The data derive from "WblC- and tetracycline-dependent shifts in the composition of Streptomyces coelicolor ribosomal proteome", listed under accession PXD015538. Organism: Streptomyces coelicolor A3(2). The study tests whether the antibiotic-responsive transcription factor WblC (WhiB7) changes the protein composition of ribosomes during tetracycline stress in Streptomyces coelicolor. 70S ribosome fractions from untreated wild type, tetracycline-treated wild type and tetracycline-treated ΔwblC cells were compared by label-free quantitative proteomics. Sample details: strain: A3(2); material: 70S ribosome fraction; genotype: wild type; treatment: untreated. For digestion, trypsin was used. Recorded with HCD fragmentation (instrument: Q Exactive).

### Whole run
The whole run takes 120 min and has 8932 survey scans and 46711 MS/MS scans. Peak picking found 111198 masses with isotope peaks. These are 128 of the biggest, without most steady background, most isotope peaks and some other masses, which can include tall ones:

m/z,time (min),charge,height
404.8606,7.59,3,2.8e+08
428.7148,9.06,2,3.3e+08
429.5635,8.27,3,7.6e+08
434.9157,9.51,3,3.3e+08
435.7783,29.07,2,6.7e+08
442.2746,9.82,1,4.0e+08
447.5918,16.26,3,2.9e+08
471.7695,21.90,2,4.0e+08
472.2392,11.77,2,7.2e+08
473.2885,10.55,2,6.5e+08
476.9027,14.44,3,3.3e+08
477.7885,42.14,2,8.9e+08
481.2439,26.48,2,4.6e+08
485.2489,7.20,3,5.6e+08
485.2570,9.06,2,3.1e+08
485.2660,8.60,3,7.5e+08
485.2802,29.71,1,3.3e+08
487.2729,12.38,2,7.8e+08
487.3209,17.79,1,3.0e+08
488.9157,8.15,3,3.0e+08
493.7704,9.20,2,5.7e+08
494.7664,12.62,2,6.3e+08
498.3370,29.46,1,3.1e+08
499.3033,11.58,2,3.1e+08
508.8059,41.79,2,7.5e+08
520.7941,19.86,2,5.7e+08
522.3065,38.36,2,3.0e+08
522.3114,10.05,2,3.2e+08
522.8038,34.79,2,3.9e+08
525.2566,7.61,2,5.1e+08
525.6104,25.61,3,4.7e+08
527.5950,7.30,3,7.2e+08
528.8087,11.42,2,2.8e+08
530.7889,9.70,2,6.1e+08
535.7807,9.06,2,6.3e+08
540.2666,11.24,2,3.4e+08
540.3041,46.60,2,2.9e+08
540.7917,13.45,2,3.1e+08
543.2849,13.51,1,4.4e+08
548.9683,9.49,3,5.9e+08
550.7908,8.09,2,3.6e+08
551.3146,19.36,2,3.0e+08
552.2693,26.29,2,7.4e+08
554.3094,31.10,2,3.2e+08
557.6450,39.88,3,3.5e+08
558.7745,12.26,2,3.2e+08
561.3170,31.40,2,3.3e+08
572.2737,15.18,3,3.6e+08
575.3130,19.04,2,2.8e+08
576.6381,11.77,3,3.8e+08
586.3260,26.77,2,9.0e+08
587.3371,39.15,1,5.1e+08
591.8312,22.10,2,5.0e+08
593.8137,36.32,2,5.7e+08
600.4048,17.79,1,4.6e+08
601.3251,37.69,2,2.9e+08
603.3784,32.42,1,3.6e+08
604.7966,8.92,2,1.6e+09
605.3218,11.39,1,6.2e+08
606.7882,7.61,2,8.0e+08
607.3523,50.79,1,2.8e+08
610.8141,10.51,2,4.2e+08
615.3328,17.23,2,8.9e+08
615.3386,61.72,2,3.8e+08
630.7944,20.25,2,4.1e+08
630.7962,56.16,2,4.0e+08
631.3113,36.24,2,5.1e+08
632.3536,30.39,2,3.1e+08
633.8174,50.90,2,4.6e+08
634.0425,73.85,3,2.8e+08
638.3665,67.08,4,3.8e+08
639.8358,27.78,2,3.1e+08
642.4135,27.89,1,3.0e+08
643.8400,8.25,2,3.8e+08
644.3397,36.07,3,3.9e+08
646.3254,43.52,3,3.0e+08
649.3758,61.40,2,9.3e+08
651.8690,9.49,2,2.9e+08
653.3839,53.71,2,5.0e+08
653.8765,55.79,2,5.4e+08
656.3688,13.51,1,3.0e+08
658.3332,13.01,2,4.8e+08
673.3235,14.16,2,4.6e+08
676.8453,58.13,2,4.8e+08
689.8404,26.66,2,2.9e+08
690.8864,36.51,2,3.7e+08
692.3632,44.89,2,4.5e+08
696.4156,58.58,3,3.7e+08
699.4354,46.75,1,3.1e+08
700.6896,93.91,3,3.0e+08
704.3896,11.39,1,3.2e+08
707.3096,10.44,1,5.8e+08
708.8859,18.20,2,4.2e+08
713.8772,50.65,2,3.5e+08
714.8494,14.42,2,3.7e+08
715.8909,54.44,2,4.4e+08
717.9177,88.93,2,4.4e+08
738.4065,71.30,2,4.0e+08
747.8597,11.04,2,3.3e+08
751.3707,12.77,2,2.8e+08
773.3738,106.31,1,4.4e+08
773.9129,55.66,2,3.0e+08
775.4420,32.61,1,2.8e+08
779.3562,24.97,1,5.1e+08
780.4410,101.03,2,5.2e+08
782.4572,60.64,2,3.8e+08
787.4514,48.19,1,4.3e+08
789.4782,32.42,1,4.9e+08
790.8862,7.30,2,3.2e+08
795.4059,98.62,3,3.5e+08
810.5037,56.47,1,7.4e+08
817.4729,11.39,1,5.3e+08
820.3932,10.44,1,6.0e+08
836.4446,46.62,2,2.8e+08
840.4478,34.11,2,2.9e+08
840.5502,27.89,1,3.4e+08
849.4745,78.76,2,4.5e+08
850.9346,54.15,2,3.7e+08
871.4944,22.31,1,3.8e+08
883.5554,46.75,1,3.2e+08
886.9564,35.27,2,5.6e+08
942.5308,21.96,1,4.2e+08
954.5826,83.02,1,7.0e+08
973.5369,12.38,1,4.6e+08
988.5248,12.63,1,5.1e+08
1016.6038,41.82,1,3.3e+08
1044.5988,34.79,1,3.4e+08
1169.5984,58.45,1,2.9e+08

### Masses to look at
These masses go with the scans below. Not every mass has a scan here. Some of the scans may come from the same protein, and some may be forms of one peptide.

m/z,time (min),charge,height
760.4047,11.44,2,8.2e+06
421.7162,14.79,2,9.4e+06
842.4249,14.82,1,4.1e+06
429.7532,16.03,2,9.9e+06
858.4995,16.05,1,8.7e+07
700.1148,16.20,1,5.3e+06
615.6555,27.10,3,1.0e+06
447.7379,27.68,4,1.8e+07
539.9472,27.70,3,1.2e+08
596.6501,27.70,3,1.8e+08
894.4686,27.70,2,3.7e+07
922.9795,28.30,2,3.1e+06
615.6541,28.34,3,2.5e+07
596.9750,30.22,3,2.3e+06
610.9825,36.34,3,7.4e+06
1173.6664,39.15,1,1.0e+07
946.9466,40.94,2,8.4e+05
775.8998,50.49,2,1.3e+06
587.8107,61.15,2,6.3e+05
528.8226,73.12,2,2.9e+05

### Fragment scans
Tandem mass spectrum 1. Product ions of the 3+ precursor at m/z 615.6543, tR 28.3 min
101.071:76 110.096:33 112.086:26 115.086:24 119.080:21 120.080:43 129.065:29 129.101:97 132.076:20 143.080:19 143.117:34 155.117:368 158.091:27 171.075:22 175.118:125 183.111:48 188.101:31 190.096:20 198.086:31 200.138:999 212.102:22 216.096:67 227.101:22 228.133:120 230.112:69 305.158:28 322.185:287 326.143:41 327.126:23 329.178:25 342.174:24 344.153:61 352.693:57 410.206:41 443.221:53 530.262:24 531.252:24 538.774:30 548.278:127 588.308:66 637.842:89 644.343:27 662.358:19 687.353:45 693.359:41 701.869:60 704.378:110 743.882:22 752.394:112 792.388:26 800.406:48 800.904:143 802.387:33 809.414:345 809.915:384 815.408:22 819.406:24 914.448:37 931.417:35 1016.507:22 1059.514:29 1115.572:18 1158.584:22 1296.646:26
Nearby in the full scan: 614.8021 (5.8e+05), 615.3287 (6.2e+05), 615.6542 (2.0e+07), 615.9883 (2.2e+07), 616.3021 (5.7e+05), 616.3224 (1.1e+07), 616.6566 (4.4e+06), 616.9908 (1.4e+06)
Candidate sequences:
- (+57.02)-GINTQVVKEDRPEFR: 0.70
Protein: Large ribosomal subunit protein uL30 (rpmD, P46789), if the peptide is right
Peak annotations: 200.138 = a2 | 809.915 = y13++ isotope | 809.414 = y13++ | 322.185 = y2 | 800.904 = y13-NH3++ | 548.278 = y4 | 175.118 = y1 | 228.133 = b2 | 752.394 = y12++ | 704.378 = y5 | 637.842 = y10++ | 101.071 = imm(Q) | 230.112 = int(TQ) | 216.096 = int(NT) | 588.308 = y9++ | 344.153 = int(NTQ) | 701.869 = y11++ | 352.693 = y5++ | 443.221 = b4 | 800.406 = y13-H2O++ | 687.353 = y5-NH3 | 120.080 = imm(F) | 326.143 = int(NTQ-H2O) | 693.359 = y11-NH3++ | 410.206 = y6++ | 931.417 = y7-NH3 | 198.086 = int(NT-H2O) | 188.101 = int(NT-CO) | 538.774 = y8++ | 1059.514 = y8-NH3 | 305.158 = y2-NH3 | 158.091 = y1-NH3 | 112.086 = imm(R-NH3) | 329.178 = int(INT) | 531.252 = y4-NH3 | 819.406 = y6 | 342.174 = b3 | 1158.584 = y9-NH3 | 212.102 = int(TQ-H2O) | 743.882 = y12-NH3++ | 227.101 = int(PE)

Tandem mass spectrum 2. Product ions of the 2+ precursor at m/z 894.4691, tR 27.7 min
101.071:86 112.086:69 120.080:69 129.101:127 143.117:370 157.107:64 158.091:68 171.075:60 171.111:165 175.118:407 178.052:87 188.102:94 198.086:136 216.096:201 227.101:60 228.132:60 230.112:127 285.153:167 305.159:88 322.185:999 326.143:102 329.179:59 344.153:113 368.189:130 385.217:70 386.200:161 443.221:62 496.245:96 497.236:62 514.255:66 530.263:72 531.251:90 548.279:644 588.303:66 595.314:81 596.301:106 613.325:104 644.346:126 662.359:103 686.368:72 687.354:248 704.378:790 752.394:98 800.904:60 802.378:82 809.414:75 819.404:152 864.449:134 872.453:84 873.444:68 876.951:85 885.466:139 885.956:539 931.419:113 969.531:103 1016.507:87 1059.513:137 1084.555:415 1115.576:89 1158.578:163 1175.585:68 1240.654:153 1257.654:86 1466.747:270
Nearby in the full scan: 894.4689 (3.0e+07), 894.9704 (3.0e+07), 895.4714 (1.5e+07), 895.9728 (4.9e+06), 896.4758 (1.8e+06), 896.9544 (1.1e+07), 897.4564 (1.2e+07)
Candidate sequences:
- GINTQVVKEDRPEFR: 0.99
Protein: Large ribosomal subunit protein uL30 (rpmD, P46789)
Peak annotations: 322.185 = y2 | 704.378 = y5 | 548.279 = y4 | 885.956 = parent-NH3++ | 1084.555 = b10 | 175.118 = y1 | 143.117 = a2 | 1466.747 = b13 | 687.354 = y5-NH3 | 216.096 = int(NT) | 285.153 = b3 | 171.111 = b2 | 1158.578 = y9-NH3 | 386.200 = b4 | 1240.654 = b11 | 819.404 = y6 | 885.466 = parent-H2O++ | 1059.513 = y8-NH3 | 198.086 = int(NT-H2O) | 368.189 = b4-H2O | 230.112 = int(TQ) | 931.419 = y7-NH3 | 344.153 = int(NTQ) | 596.301 = b6-NH3 | 613.325 = b6 | 969.531 = b9 | 326.143 = int(NTQ-H2O) | 752.394 = y12++ | 496.245 = b5-H2O | 188.102 = int(NT-CO) | 531.251 = y4-NH3 | 305.159 = y2-NH3 | 1257.654 = y10-NH3 | 101.071 = imm(Q) | 802.378 = y6-NH3 | 595.314 = b6-H2O | 809.414 = y13++ | 686.368 = y5-H2O | 530.263 = y4-H2O | 112.086 = imm(R-NH3) | 120.080 = imm(F) | 158.091 = y1-NH3 | 588.303 = y9++ | 514.255 = b5 | 157.107 = y1-H2O | 497.236 = b5-NH3 | 443.221 = int(NTQV) | 800.904 = y13-NH3++ | 227.101 = int(PE) | 228.132 = int(IN) | 329.179 = int(INT)

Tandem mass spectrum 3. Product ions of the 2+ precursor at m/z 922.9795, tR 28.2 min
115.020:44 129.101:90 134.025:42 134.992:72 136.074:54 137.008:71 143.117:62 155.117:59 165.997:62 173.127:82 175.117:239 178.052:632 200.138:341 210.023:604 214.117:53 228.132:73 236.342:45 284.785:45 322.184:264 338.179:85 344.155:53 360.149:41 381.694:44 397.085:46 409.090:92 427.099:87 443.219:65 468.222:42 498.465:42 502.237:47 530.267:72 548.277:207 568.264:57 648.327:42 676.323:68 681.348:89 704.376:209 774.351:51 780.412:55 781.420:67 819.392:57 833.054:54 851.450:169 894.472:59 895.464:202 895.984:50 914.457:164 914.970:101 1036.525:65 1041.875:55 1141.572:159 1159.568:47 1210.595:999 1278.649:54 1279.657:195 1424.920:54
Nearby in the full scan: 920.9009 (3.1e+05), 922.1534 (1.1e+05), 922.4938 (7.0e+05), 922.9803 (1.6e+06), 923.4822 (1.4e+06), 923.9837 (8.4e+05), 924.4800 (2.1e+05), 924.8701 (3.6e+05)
Candidate sequences:
- (+57.02)-GINTQVVKEDRPEFR: 0.40
Protein: Large ribosomal subunit protein uL30 (rpmD, P46789), if the peptide is right
Peak annotations: 200.138 = a2 | 322.184 = y2 | 175.117 = y1 | 704.376 = y5 | 548.277 = y4 | 1279.657 = b11-H2O | 914.457 = parent-NH3++ | 1141.572 = b10 | 228.132 = b2 | 530.267 = y4-H2O | 443.219 = b4 | 344.155 = int(NTQ)

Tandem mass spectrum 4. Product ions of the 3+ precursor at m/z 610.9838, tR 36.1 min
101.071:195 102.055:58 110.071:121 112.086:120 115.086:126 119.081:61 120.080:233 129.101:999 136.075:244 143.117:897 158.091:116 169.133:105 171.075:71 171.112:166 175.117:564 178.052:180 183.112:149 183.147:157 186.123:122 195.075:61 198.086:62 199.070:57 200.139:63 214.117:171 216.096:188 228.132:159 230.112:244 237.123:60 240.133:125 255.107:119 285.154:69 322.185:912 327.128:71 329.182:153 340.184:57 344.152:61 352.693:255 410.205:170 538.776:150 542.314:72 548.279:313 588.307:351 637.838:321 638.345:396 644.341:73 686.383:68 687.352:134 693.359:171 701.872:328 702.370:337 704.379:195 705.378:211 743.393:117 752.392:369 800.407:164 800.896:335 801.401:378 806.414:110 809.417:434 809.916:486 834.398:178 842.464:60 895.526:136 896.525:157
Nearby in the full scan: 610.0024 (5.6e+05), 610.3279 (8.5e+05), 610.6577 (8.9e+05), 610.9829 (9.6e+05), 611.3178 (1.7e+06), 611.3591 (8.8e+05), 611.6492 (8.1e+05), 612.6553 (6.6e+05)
Compared with scan 2, the neutral mass is about 43.01 Da heavier. Shared peaks include scan 2's y1, y2, y4, y5, y9++, y12++ and y13++. Moved by the same mass: that scan's b2 to 214.117.
Candidate sequences:
- (+43.01)-GINTQVVKEDRPEFR: 0.80
Protein: Large ribosomal subunit protein uL30 (rpmD, P46789), if the peptide is right
Peak annotations: 322.185 = y2 | 175.117 = y1 | 809.916 = y13++ isotope | 809.417 = y13++ | 638.345 = y10++ isotope | 801.401 = y6-H2O | 752.392 = y12++ | 588.307 = y9++ | 702.370 = y11++ isotope | 800.896 = y13-NH3++ | 701.872 = y11++ | 637.838 = y10++ | 548.279 = y4 | 352.693 = y5++ | 230.112 = int(TQ) | 120.080 = imm(F) | 101.071 = imm(Q) | 704.379 = y5 | 216.096 = int(NT) | 214.117 = b2 | 693.359 = y11-NH3++ | 410.205 = y6++ | 800.407 = y13-H2O++ | 228.132 = int(IN) | 329.182 = int(INT) | 538.776 = y8++ | 687.352 = y5-NH3 | 186.123 = a2 | 112.086 = imm(R-NH3) | 743.393 = y12-H2O++ | 158.091 = y1-NH3 | 200.139 = int(IN-CO) | 198.086 = int(NT-H2O) | 344.152 = int(NTQ) | 102.055 = imm(E)

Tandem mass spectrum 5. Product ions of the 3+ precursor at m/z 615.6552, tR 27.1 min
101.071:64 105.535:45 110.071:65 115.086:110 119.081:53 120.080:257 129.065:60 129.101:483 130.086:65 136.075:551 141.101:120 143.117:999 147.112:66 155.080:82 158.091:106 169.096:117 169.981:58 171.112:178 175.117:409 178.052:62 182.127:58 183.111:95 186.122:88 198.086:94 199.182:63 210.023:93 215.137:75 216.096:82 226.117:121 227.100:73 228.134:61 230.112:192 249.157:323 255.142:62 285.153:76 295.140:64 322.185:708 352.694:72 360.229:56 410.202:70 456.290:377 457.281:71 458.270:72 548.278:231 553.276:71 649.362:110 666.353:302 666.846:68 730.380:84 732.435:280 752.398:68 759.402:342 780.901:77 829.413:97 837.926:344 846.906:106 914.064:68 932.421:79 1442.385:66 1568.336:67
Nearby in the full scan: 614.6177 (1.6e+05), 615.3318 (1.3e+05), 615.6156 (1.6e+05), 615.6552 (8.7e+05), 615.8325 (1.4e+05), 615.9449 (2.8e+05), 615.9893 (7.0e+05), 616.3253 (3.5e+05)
Against scan 2, this peptide measures about 57.02 Da heavier. Recurring here: that scan's b2, b3, y1, y2 and y4. Shifted by that mass, divided by the ion's charge: that scan's y12++ to 780.901, y13++ to 837.926.
Candidate sequences:
- GINTQVVK(+57.02)EDRPEFR: 0.55
- GINTQVVKE(+57.02)DRPEFR: 0.10
The fragments leave the site open.
Protein: Large ribosomal subunit protein uL30 (rpmD, P46789), if the peptide is right
Peak annotations for the first candidate: 143.117 = a2 | 322.185 = y2 | 175.117 = y1 | 837.926 = y13++ | 666.353 = y10++ | 120.080 = imm(F) | 548.278 = y4 | 230.112 = int(TQ) | 171.112 = b2 | 226.117 = y3++ | 158.091 = y1-NH3 | 829.413 = y13-NH3++ | 198.086 = int(NT-H2O) | 730.380 = y11++ | 216.096 = int(NT) | 780.901 = y12++ | 285.153 = b3 | 227.100 = int(PE) | 352.694 = y5++ | 410.202 = y6++ | 101.071 = imm(Q) | 228.134 = int(IN)

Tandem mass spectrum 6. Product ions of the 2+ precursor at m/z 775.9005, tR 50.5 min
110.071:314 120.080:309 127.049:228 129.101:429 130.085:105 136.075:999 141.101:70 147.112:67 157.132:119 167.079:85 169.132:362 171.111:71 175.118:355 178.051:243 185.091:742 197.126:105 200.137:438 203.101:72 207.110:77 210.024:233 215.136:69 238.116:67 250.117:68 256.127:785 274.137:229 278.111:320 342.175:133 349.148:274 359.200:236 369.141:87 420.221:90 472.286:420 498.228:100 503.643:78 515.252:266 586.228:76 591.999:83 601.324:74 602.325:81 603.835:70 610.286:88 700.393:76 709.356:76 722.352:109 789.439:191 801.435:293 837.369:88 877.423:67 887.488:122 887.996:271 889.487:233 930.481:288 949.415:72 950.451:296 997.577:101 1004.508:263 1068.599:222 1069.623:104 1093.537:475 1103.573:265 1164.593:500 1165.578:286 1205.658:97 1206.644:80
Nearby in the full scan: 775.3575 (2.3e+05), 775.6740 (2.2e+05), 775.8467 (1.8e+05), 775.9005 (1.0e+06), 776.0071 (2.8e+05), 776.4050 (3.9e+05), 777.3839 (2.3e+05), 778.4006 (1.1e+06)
Candidate sequences:
- TTAIAYETVELPSR: 0.99
Protein: Alanine dehydrogenase (SCO1773, Q9S227)
Peak annotations: 136.075 = imm(Y) | 256.127 = b3-H2O | 185.091 = b2-H2O | 1164.593 = y10 | 1093.537 = y9 | 472.286 = y4 | 175.118 = y1 | 801.435 = y7 | 930.481 = y8 | 359.200 = y3 | 274.137 = b3 | 342.175 = y3-NH3 | 700.393 = y6 | 601.324 = y5 | 203.101 = b2

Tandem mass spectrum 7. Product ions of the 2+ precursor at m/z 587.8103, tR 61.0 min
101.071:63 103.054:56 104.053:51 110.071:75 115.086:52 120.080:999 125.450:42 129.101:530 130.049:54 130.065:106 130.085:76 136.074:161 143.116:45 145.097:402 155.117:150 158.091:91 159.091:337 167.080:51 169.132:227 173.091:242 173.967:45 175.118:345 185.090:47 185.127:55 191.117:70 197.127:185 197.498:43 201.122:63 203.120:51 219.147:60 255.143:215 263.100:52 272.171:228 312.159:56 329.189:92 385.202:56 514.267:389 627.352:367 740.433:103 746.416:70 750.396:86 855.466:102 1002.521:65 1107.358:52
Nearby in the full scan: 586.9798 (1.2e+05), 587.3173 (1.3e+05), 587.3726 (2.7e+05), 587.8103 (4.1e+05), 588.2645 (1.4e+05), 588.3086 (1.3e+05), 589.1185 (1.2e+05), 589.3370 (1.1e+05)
Candidate sequences:
- TAFDLLGGQPR: 0.99
Protein: Homoserine kinase (thrB, Q9ADB2)
Peak annotations: 120.080 = imm(F) | 145.097 = a2 | 514.267 = y5 | 627.352 = y6 | 175.118 = y1 | 173.091 = b2 | 272.171 = y2 | 255.143 = y2-NH3 | 740.433 = y7 | 855.466 = y8 | 158.091 = y1-NH3 | 1002.521 = y9 | 101.071 = imm(Q) | 263.100 = int(FD)

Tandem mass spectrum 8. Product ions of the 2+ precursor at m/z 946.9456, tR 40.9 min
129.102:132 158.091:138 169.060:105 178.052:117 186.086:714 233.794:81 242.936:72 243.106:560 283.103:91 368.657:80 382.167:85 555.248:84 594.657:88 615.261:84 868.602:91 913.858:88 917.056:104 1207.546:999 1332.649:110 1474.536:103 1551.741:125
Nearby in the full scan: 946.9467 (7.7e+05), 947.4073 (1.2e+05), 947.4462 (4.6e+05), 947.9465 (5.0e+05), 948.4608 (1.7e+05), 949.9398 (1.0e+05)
Candidate sequences:
- NAGVGSSIPDEEYVTAGAR: 0.60
Protein: Alanine dehydrogenase (SCO1773, Q9S227), if the peptide is right
Peak annotations: 1207.546 = y11 | 186.086 = b2 | 243.106 = b3 | 158.091 = a2 | 1551.741 = y15 | 169.060 = b2-NH3 | 382.167 = b5-NH3 | 555.248 = b7-H2O

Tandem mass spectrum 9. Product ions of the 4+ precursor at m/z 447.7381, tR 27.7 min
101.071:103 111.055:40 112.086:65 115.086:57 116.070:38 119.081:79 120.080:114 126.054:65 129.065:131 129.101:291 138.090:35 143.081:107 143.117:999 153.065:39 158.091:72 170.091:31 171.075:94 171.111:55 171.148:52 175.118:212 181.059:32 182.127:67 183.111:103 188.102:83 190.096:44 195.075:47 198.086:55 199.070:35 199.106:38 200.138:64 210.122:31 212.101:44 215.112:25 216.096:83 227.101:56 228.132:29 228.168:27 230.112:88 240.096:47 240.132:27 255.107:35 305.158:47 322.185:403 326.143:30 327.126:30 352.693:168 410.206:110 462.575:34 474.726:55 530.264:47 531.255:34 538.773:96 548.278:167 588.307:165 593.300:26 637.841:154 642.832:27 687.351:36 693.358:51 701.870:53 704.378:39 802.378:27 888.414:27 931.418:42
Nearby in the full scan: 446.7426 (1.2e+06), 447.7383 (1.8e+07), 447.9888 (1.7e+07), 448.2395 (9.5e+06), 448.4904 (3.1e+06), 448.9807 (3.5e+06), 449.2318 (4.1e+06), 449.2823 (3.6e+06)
Same neutral mass as scan 2, at another charge and at about the same time. Recurring here: scan 2's b2, y1, y2, y4, y5 and y9++.
Candidate sequences:
- GINTQVVKEDRPEFR: 0.99
Protein: Large ribosomal subunit protein uL30 (rpmD, P46789)
Peak annotations: 143.117 = a2 | 322.185 = y2 | 175.118 = y1 | 352.693 = y5++ | 548.278 = y4 | 588.307 = y9++ | 637.841 = y10++ | 120.080 = imm(F) | 410.206 = y6++ | 101.071 = imm(Q) | 538.773 = y8++ | 230.112 = int(TQ) | 188.102 = int(NT-CO) | 216.096 = int(NT) | 158.091 = y1-NH3 | 112.086 = imm(R-NH3) | 200.138 = int(IN-CO) | 227.101 = int(PE) | 198.086 = int(NT-H2O) | 171.111 = b2 | 474.726 = y7++ | 701.870 = y11++ | 693.358 = y11-NH3++ | 530.264 = y4-H2O | 305.158 = y2-NH3 | 212.101 = int(TQ-H2O) | 931.418 = y7-NH3 | 704.378 = y5 | 199.106 = int(PE-CO) | 687.351 = y5-NH3 | 531.255 = y4-NH3 | 228.132 = int(IN) | 802.378 = y6-NH3 | 228.168 = int(VK)

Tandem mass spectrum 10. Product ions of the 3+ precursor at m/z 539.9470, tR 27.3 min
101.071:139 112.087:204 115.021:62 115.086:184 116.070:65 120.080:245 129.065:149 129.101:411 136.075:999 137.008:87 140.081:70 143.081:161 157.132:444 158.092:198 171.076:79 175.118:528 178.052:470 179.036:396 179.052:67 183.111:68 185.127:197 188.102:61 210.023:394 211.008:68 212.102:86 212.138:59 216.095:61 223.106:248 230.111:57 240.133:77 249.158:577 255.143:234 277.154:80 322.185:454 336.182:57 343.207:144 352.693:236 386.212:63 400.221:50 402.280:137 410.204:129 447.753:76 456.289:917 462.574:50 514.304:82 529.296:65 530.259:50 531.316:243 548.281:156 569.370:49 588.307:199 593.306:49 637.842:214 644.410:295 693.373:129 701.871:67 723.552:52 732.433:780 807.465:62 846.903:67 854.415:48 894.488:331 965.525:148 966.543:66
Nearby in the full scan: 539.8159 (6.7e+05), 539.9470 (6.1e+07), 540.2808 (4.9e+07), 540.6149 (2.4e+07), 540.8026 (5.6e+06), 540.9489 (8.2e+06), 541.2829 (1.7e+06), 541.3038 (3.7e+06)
Against scan 9, this peptide measures about 170.10 Da lighter. The two peak together, so the shorter may have broken off the longer in the ion source. Shared peaks include that scan's y1, y2, y4, y5++, y6++, y9++, y10++ and y11++.
Candidate sequences:
- NTQVVKEDRPEFR: 0.99
Protein: Large ribosomal subunit protein uL30 (rpmD, P46789)
Peak annotations: 175.118 = y1 | 322.185 = y2 | 120.080 = imm(F) | 352.693 = y5++ | 637.842 = y10++ | 112.087 = imm(R-NH3) | 588.307 = y9++ | 158.092 = y1-NH3 | 548.281 = y4 | 101.071 = imm(Q) | 410.204 = y6++ | 701.871 = y11++ | 188.102 = a2 | 216.095 = b2 | 530.259 = y8-NH3++ | 400.221 = b7++

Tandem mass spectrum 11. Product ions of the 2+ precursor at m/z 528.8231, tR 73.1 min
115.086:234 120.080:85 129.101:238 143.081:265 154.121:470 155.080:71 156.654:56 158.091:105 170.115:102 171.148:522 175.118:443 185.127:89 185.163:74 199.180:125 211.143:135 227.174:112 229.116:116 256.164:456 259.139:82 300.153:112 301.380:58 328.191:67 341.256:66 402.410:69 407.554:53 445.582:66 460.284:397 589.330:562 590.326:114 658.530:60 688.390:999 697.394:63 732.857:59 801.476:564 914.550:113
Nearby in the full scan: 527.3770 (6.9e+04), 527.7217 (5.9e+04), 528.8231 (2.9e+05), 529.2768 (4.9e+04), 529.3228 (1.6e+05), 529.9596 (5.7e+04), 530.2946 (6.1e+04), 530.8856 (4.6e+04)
Candidate sequences:
- AALLVEALTR: 0.99
Protein: Homoserine kinase (thrB, Q9ADB2)
Peak annotations: 688.390 = y6 | 801.476 = y7 | 589.330 = y5 | 256.164 = b3 | 175.118 = y1 | 460.284 = y4 | 143.081 = b2 | 115.086 = a2 | 199.180 = int(LL-CO) | 229.116 = int(VE) | 300.153 = int(VEA) | 227.174 = int(LL) | 158.091 = y1-NH3 | 185.127 = int(AL) | 259.139 = y2-NH3

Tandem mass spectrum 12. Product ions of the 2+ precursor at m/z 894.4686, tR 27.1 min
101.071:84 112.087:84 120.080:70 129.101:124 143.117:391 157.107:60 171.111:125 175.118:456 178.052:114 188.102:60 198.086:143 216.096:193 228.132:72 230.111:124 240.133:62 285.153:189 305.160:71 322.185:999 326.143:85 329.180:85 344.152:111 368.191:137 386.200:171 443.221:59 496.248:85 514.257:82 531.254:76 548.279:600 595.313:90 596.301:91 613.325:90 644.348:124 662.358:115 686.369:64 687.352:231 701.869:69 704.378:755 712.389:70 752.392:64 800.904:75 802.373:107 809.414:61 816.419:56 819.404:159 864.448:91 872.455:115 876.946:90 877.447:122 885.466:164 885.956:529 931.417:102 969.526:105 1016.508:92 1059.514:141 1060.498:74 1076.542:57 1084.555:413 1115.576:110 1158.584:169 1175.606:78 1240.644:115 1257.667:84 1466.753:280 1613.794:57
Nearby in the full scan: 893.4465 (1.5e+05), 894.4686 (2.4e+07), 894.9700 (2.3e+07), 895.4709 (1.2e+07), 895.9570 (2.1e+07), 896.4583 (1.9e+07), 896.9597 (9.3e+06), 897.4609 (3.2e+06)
Same neutral mass as scan 9, in a different charge state. The peaks in common include that scan's b2, y1, y2, y4, y5 and y11++.
Candidate sequences:
- GINTQVVKEDRPEFR: 0.99
Protein: Large ribosomal subunit protein uL30 (rpmD, P46789)
Peak annotations: 322.185 = y2 | 704.378 = y5 | 548.279 = y4 | 885.956 = parent-NH3++ | 175.118 = y1 | 1084.555 = b10 | 143.117 = a2 | 1466.753 = b13 | 687.352 = y5-NH3 | 216.096 = int(NT) | 285.153 = b3 | 386.200 = b4 | 1158.584 = y9-NH3 | 885.466 = parent-H2O++ | 819.404 = y6 | 198.086 = int(NT-H2O) | 1059.514 = y8-NH3 | 368.191 = b4-H2O | 171.111 = b2 | 230.111 = int(TQ) | 1240.644 = b11 | 344.152 = int(NTQ) | 802.373 = y6-NH3 | 969.526 = b9 | 931.417 = y7-NH3 | 596.301 = b6-NH3 | 613.325 = b6 | 595.313 = b6-H2O | 326.143 = int(NTQ-H2O) | 496.248 = b5-H2O | 329.180 = int(INT) | 101.071 = imm(Q) | 112.087 = imm(R-NH3) | 514.257 = b5 | 1175.606 = y9 | 531.254 = y4-NH3 | 800.904 = y13-NH3++ | 228.132 = int(IN) | 305.160 = y2-NH3 | 712.389 = b7 | 120.080 = imm(F) | 701.869 = y11++ | 752.392 = y12++ | 686.369 = y5-H2O | 809.414 = y13++ | 157.107 = y1-H2O | 188.102 = int(NT-CO) | 443.221 = int(NTQV) | 1076.542 = y8

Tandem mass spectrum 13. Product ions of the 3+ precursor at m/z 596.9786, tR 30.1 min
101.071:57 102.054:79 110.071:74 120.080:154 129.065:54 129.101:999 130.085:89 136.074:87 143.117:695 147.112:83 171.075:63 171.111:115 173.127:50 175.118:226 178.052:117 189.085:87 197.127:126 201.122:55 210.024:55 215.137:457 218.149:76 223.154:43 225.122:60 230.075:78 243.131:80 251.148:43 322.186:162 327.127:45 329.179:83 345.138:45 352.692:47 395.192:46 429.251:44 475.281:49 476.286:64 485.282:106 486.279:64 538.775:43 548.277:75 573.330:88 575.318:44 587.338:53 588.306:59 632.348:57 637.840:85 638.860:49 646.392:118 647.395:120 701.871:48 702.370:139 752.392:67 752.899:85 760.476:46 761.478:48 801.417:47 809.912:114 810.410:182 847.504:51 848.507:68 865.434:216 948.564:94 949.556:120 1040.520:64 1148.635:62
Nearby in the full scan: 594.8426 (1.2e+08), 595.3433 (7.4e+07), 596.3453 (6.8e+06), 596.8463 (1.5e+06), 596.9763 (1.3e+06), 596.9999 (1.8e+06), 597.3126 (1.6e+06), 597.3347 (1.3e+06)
Compared with scan 2, this peptide measures about 0.99 Da heavier. Recurring here: that scan's b2, y1, y2, y4, y9++ and y12++. Shifted by that mass, divided by the ion's charge: that scan's y13++ to 809.912.
Candidate sequences:
- GIN(+0.98)TQVVKEDRPEFR: 0.80
- GINTQ(+0.98)VVKEDRPEFR: 0.10
- GINTQVVKEDRPEFR picked at isotope +1: 0.05
Protein: Large ribosomal subunit protein uL30 (rpmD, P46789)
Peak annotations for the first candidate: 143.117 = a2 | 175.118 = y1 | 810.410 = y13++ isotope | 322.186 = y2 | 120.080 = imm(F) | 171.111 = b2 | 809.912 = y13++ | 637.840 = y10++ | 752.899 = y12++ isotope | 329.179 = int(TQV) | 102.054 = imm(E) | 548.277 = y4 | 752.392 = y12++ | 588.306 = y9++ | 101.071 = imm(Q) | 701.871 = y11++ | 352.692 = y5++ | 327.127 = int(N(+0.98)TQ-H2O) | 345.138 = int(N(+0.98)TQ) | 538.775 = y8++

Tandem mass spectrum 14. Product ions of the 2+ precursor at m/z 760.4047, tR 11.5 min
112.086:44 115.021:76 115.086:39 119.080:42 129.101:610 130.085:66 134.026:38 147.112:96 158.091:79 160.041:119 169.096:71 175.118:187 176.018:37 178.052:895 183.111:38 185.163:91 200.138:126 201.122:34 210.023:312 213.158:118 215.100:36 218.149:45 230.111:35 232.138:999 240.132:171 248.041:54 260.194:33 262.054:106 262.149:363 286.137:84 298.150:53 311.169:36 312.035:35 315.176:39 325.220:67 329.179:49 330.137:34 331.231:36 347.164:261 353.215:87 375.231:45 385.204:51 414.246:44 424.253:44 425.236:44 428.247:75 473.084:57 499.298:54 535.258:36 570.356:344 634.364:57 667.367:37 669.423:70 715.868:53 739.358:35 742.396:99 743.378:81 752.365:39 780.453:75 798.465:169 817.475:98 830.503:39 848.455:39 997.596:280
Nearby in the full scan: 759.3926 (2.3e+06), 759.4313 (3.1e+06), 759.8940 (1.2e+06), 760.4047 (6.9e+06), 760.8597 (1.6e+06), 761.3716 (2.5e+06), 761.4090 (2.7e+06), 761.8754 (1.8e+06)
Candidate sequences: no reliable match

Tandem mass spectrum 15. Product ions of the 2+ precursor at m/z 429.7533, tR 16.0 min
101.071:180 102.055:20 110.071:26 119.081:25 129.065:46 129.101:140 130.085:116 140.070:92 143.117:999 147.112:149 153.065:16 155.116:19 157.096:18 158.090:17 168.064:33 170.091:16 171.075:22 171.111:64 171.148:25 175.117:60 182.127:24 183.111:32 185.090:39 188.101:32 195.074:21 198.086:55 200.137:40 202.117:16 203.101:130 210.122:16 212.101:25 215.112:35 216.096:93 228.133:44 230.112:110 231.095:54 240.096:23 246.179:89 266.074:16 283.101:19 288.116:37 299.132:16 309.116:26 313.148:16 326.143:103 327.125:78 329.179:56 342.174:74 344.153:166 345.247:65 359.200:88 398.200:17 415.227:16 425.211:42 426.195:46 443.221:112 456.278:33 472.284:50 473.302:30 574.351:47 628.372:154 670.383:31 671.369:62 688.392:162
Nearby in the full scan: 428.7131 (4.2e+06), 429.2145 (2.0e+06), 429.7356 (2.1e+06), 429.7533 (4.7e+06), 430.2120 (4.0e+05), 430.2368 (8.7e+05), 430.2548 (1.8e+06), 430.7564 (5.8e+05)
Relative to scan 12, the neutral mass is about 929.43 Da lighter. Recurring here: scan 12's b2. Shifted by that mass: scan 12's y8 to 147.112 (y1 here), y9 to 246.179 (y2 here).
Candidate sequences:
- GINTQVVK: 0.99
Protein: Large ribosomal subunit protein uL30 (rpmD, P46789)
Peak annotations: 143.117 = a2 | 101.071 = imm(Q) | 344.153 = int(NTQ) | 688.392 = y6 | 147.112 = y1 | 129.101 = y1-H2O | 130.085 = y1-NH3 | 443.221 = int(NTQV) | 230.112 = int(TQ) | 326.143 = int(NTQ-H2O) | 216.096 = int(NT) | 246.179 = y2 | 345.247 = y3 | 171.111 = b2 | 671.369 = y6-NH3 | 329.179 = int(INT) | 198.086 = int(NT-H2O) | 574.351 = y5 | 228.133 = int(IN) | 200.137 = int(IN-CO) | 456.278 = y4-NH3 | 188.101 = int(NT-CO) | 670.383 = y6-H2O | 473.302 = y4 | 212.101 = int(TQ-H2O) | 202.117 = int(TQ-CO)
Probable co-eluting peptide: TEGVIPSR (2+, m/z 429.74): 175.117 = y1 | 231.095 = b2 | 288.116 = b3 | 359.200 = y3 | 472.284 = y4 | 628.372 = y6

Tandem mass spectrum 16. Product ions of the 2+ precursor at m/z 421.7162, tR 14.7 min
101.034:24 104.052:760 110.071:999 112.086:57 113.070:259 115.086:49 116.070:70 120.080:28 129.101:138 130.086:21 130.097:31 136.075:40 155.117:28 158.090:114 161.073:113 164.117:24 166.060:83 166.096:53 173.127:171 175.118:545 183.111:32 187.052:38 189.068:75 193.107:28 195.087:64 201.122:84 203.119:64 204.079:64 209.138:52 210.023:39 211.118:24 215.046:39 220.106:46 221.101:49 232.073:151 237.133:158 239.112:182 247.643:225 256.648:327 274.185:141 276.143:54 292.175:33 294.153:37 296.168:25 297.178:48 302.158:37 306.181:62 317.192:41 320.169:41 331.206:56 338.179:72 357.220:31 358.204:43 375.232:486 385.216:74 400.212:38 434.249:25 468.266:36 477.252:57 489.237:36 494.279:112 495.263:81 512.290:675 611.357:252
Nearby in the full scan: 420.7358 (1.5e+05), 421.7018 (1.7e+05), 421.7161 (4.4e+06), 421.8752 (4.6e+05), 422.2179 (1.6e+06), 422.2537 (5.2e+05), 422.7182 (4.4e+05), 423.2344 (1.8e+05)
Candidate sequences:
- (+43.01)-GMVHTVR: 0.90
Protein: Large ribosomal subunit protein uL30 (rpmD, P46789)
Peak annotations: 110.071 = imm(H) | 104.052 = imm(M) | 512.290 = y4 | 175.118 = y1 | 375.232 = y3 | 256.648 = y4++ | 611.357 = y5 | 247.643 = y4-H2O++ | 239.112 = int(HT) | 173.127 = int(TV-CO) | 237.133 = int(VH) | 232.073 = b2 | 274.185 = y2 | 158.090 = y1-NH3 | 494.279 = y4-H2O | 201.122 = int(TV) | 495.263 = y4-NH3 | 338.179 = int(VHT) | 204.079 = a2 | 306.181 = y5++ | 112.086 = imm(R-NH3) | 209.138 = int(VH-CO) | 221.101 = int(HT-H2O) | 297.178 = y5-H2O++ | 358.204 = y3-NH3 | 320.169 = int(VHT-H2O) | 183.111 = int(TV-H2O) | 357.220 = y3-H2O | 101.034 = b1 | 211.118 = int(HT-CO)

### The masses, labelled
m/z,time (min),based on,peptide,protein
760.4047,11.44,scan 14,no label,-
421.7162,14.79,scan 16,(+43.01)-GMVHTVR,rpmD
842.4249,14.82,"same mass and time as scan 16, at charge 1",(+43.01)-GMVHTVR,rpmD
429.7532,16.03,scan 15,GINTQVVK,rpmD
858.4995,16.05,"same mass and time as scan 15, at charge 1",GINTQVVK,rpmD
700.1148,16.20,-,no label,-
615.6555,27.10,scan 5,GINTQVVK(+57.02)EDRPEFR (uncertain),"rpmD, if the peptide is right"
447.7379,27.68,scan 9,GINTQVVKEDRPEFR,rpmD
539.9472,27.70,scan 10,NTQVVKEDRPEFR,rpmD
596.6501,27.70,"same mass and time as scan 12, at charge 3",GINTQVVKEDRPEFR,rpmD
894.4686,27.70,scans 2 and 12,GINTQVVKEDRPEFR,rpmD
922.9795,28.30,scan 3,(+57.02)-GINTQVVKEDRPEFR (only a guess),"rpmD, if the peptide is right"
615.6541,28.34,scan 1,(+57.02)-GINTQVVKEDRPEFR (uncertain),"rpmD, if the peptide is right"
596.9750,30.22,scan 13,GIN(+0.98)TQVVKEDRPEFR (modification uncertain),rpmD
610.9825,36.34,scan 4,(+43.01)-GINTQVVKEDRPEFR (uncertain),"rpmD, if the peptide is right"
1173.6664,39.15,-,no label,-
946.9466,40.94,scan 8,NAGVGSSIPDEEYVTAGAR (uncertain),"Alanine dehydrogenase (Q9S227), if the peptide is right"
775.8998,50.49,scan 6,TTAIAYETVELPSR,Alanine dehydrogenase (Q9S227)
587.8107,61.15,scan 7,TAFDLLGGQPR,thrB
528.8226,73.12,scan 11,AALLVEALTR,thrB

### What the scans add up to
- Scans 2, 9, 10, 12, 13, 15 and 16: 4 peptides of Large ribosomal subunit protein uL30 (rpmD, P46789). These scans cover residues 30-51 of its 60 residues. Scans 1, 3, 4 and 5 may belong here too.
- Scans 7 and 11: 2 peptides of Homoserine kinase (thrB, Q9ADB2). These scans cover residues 74-84 and 209-218 of its 309 residues.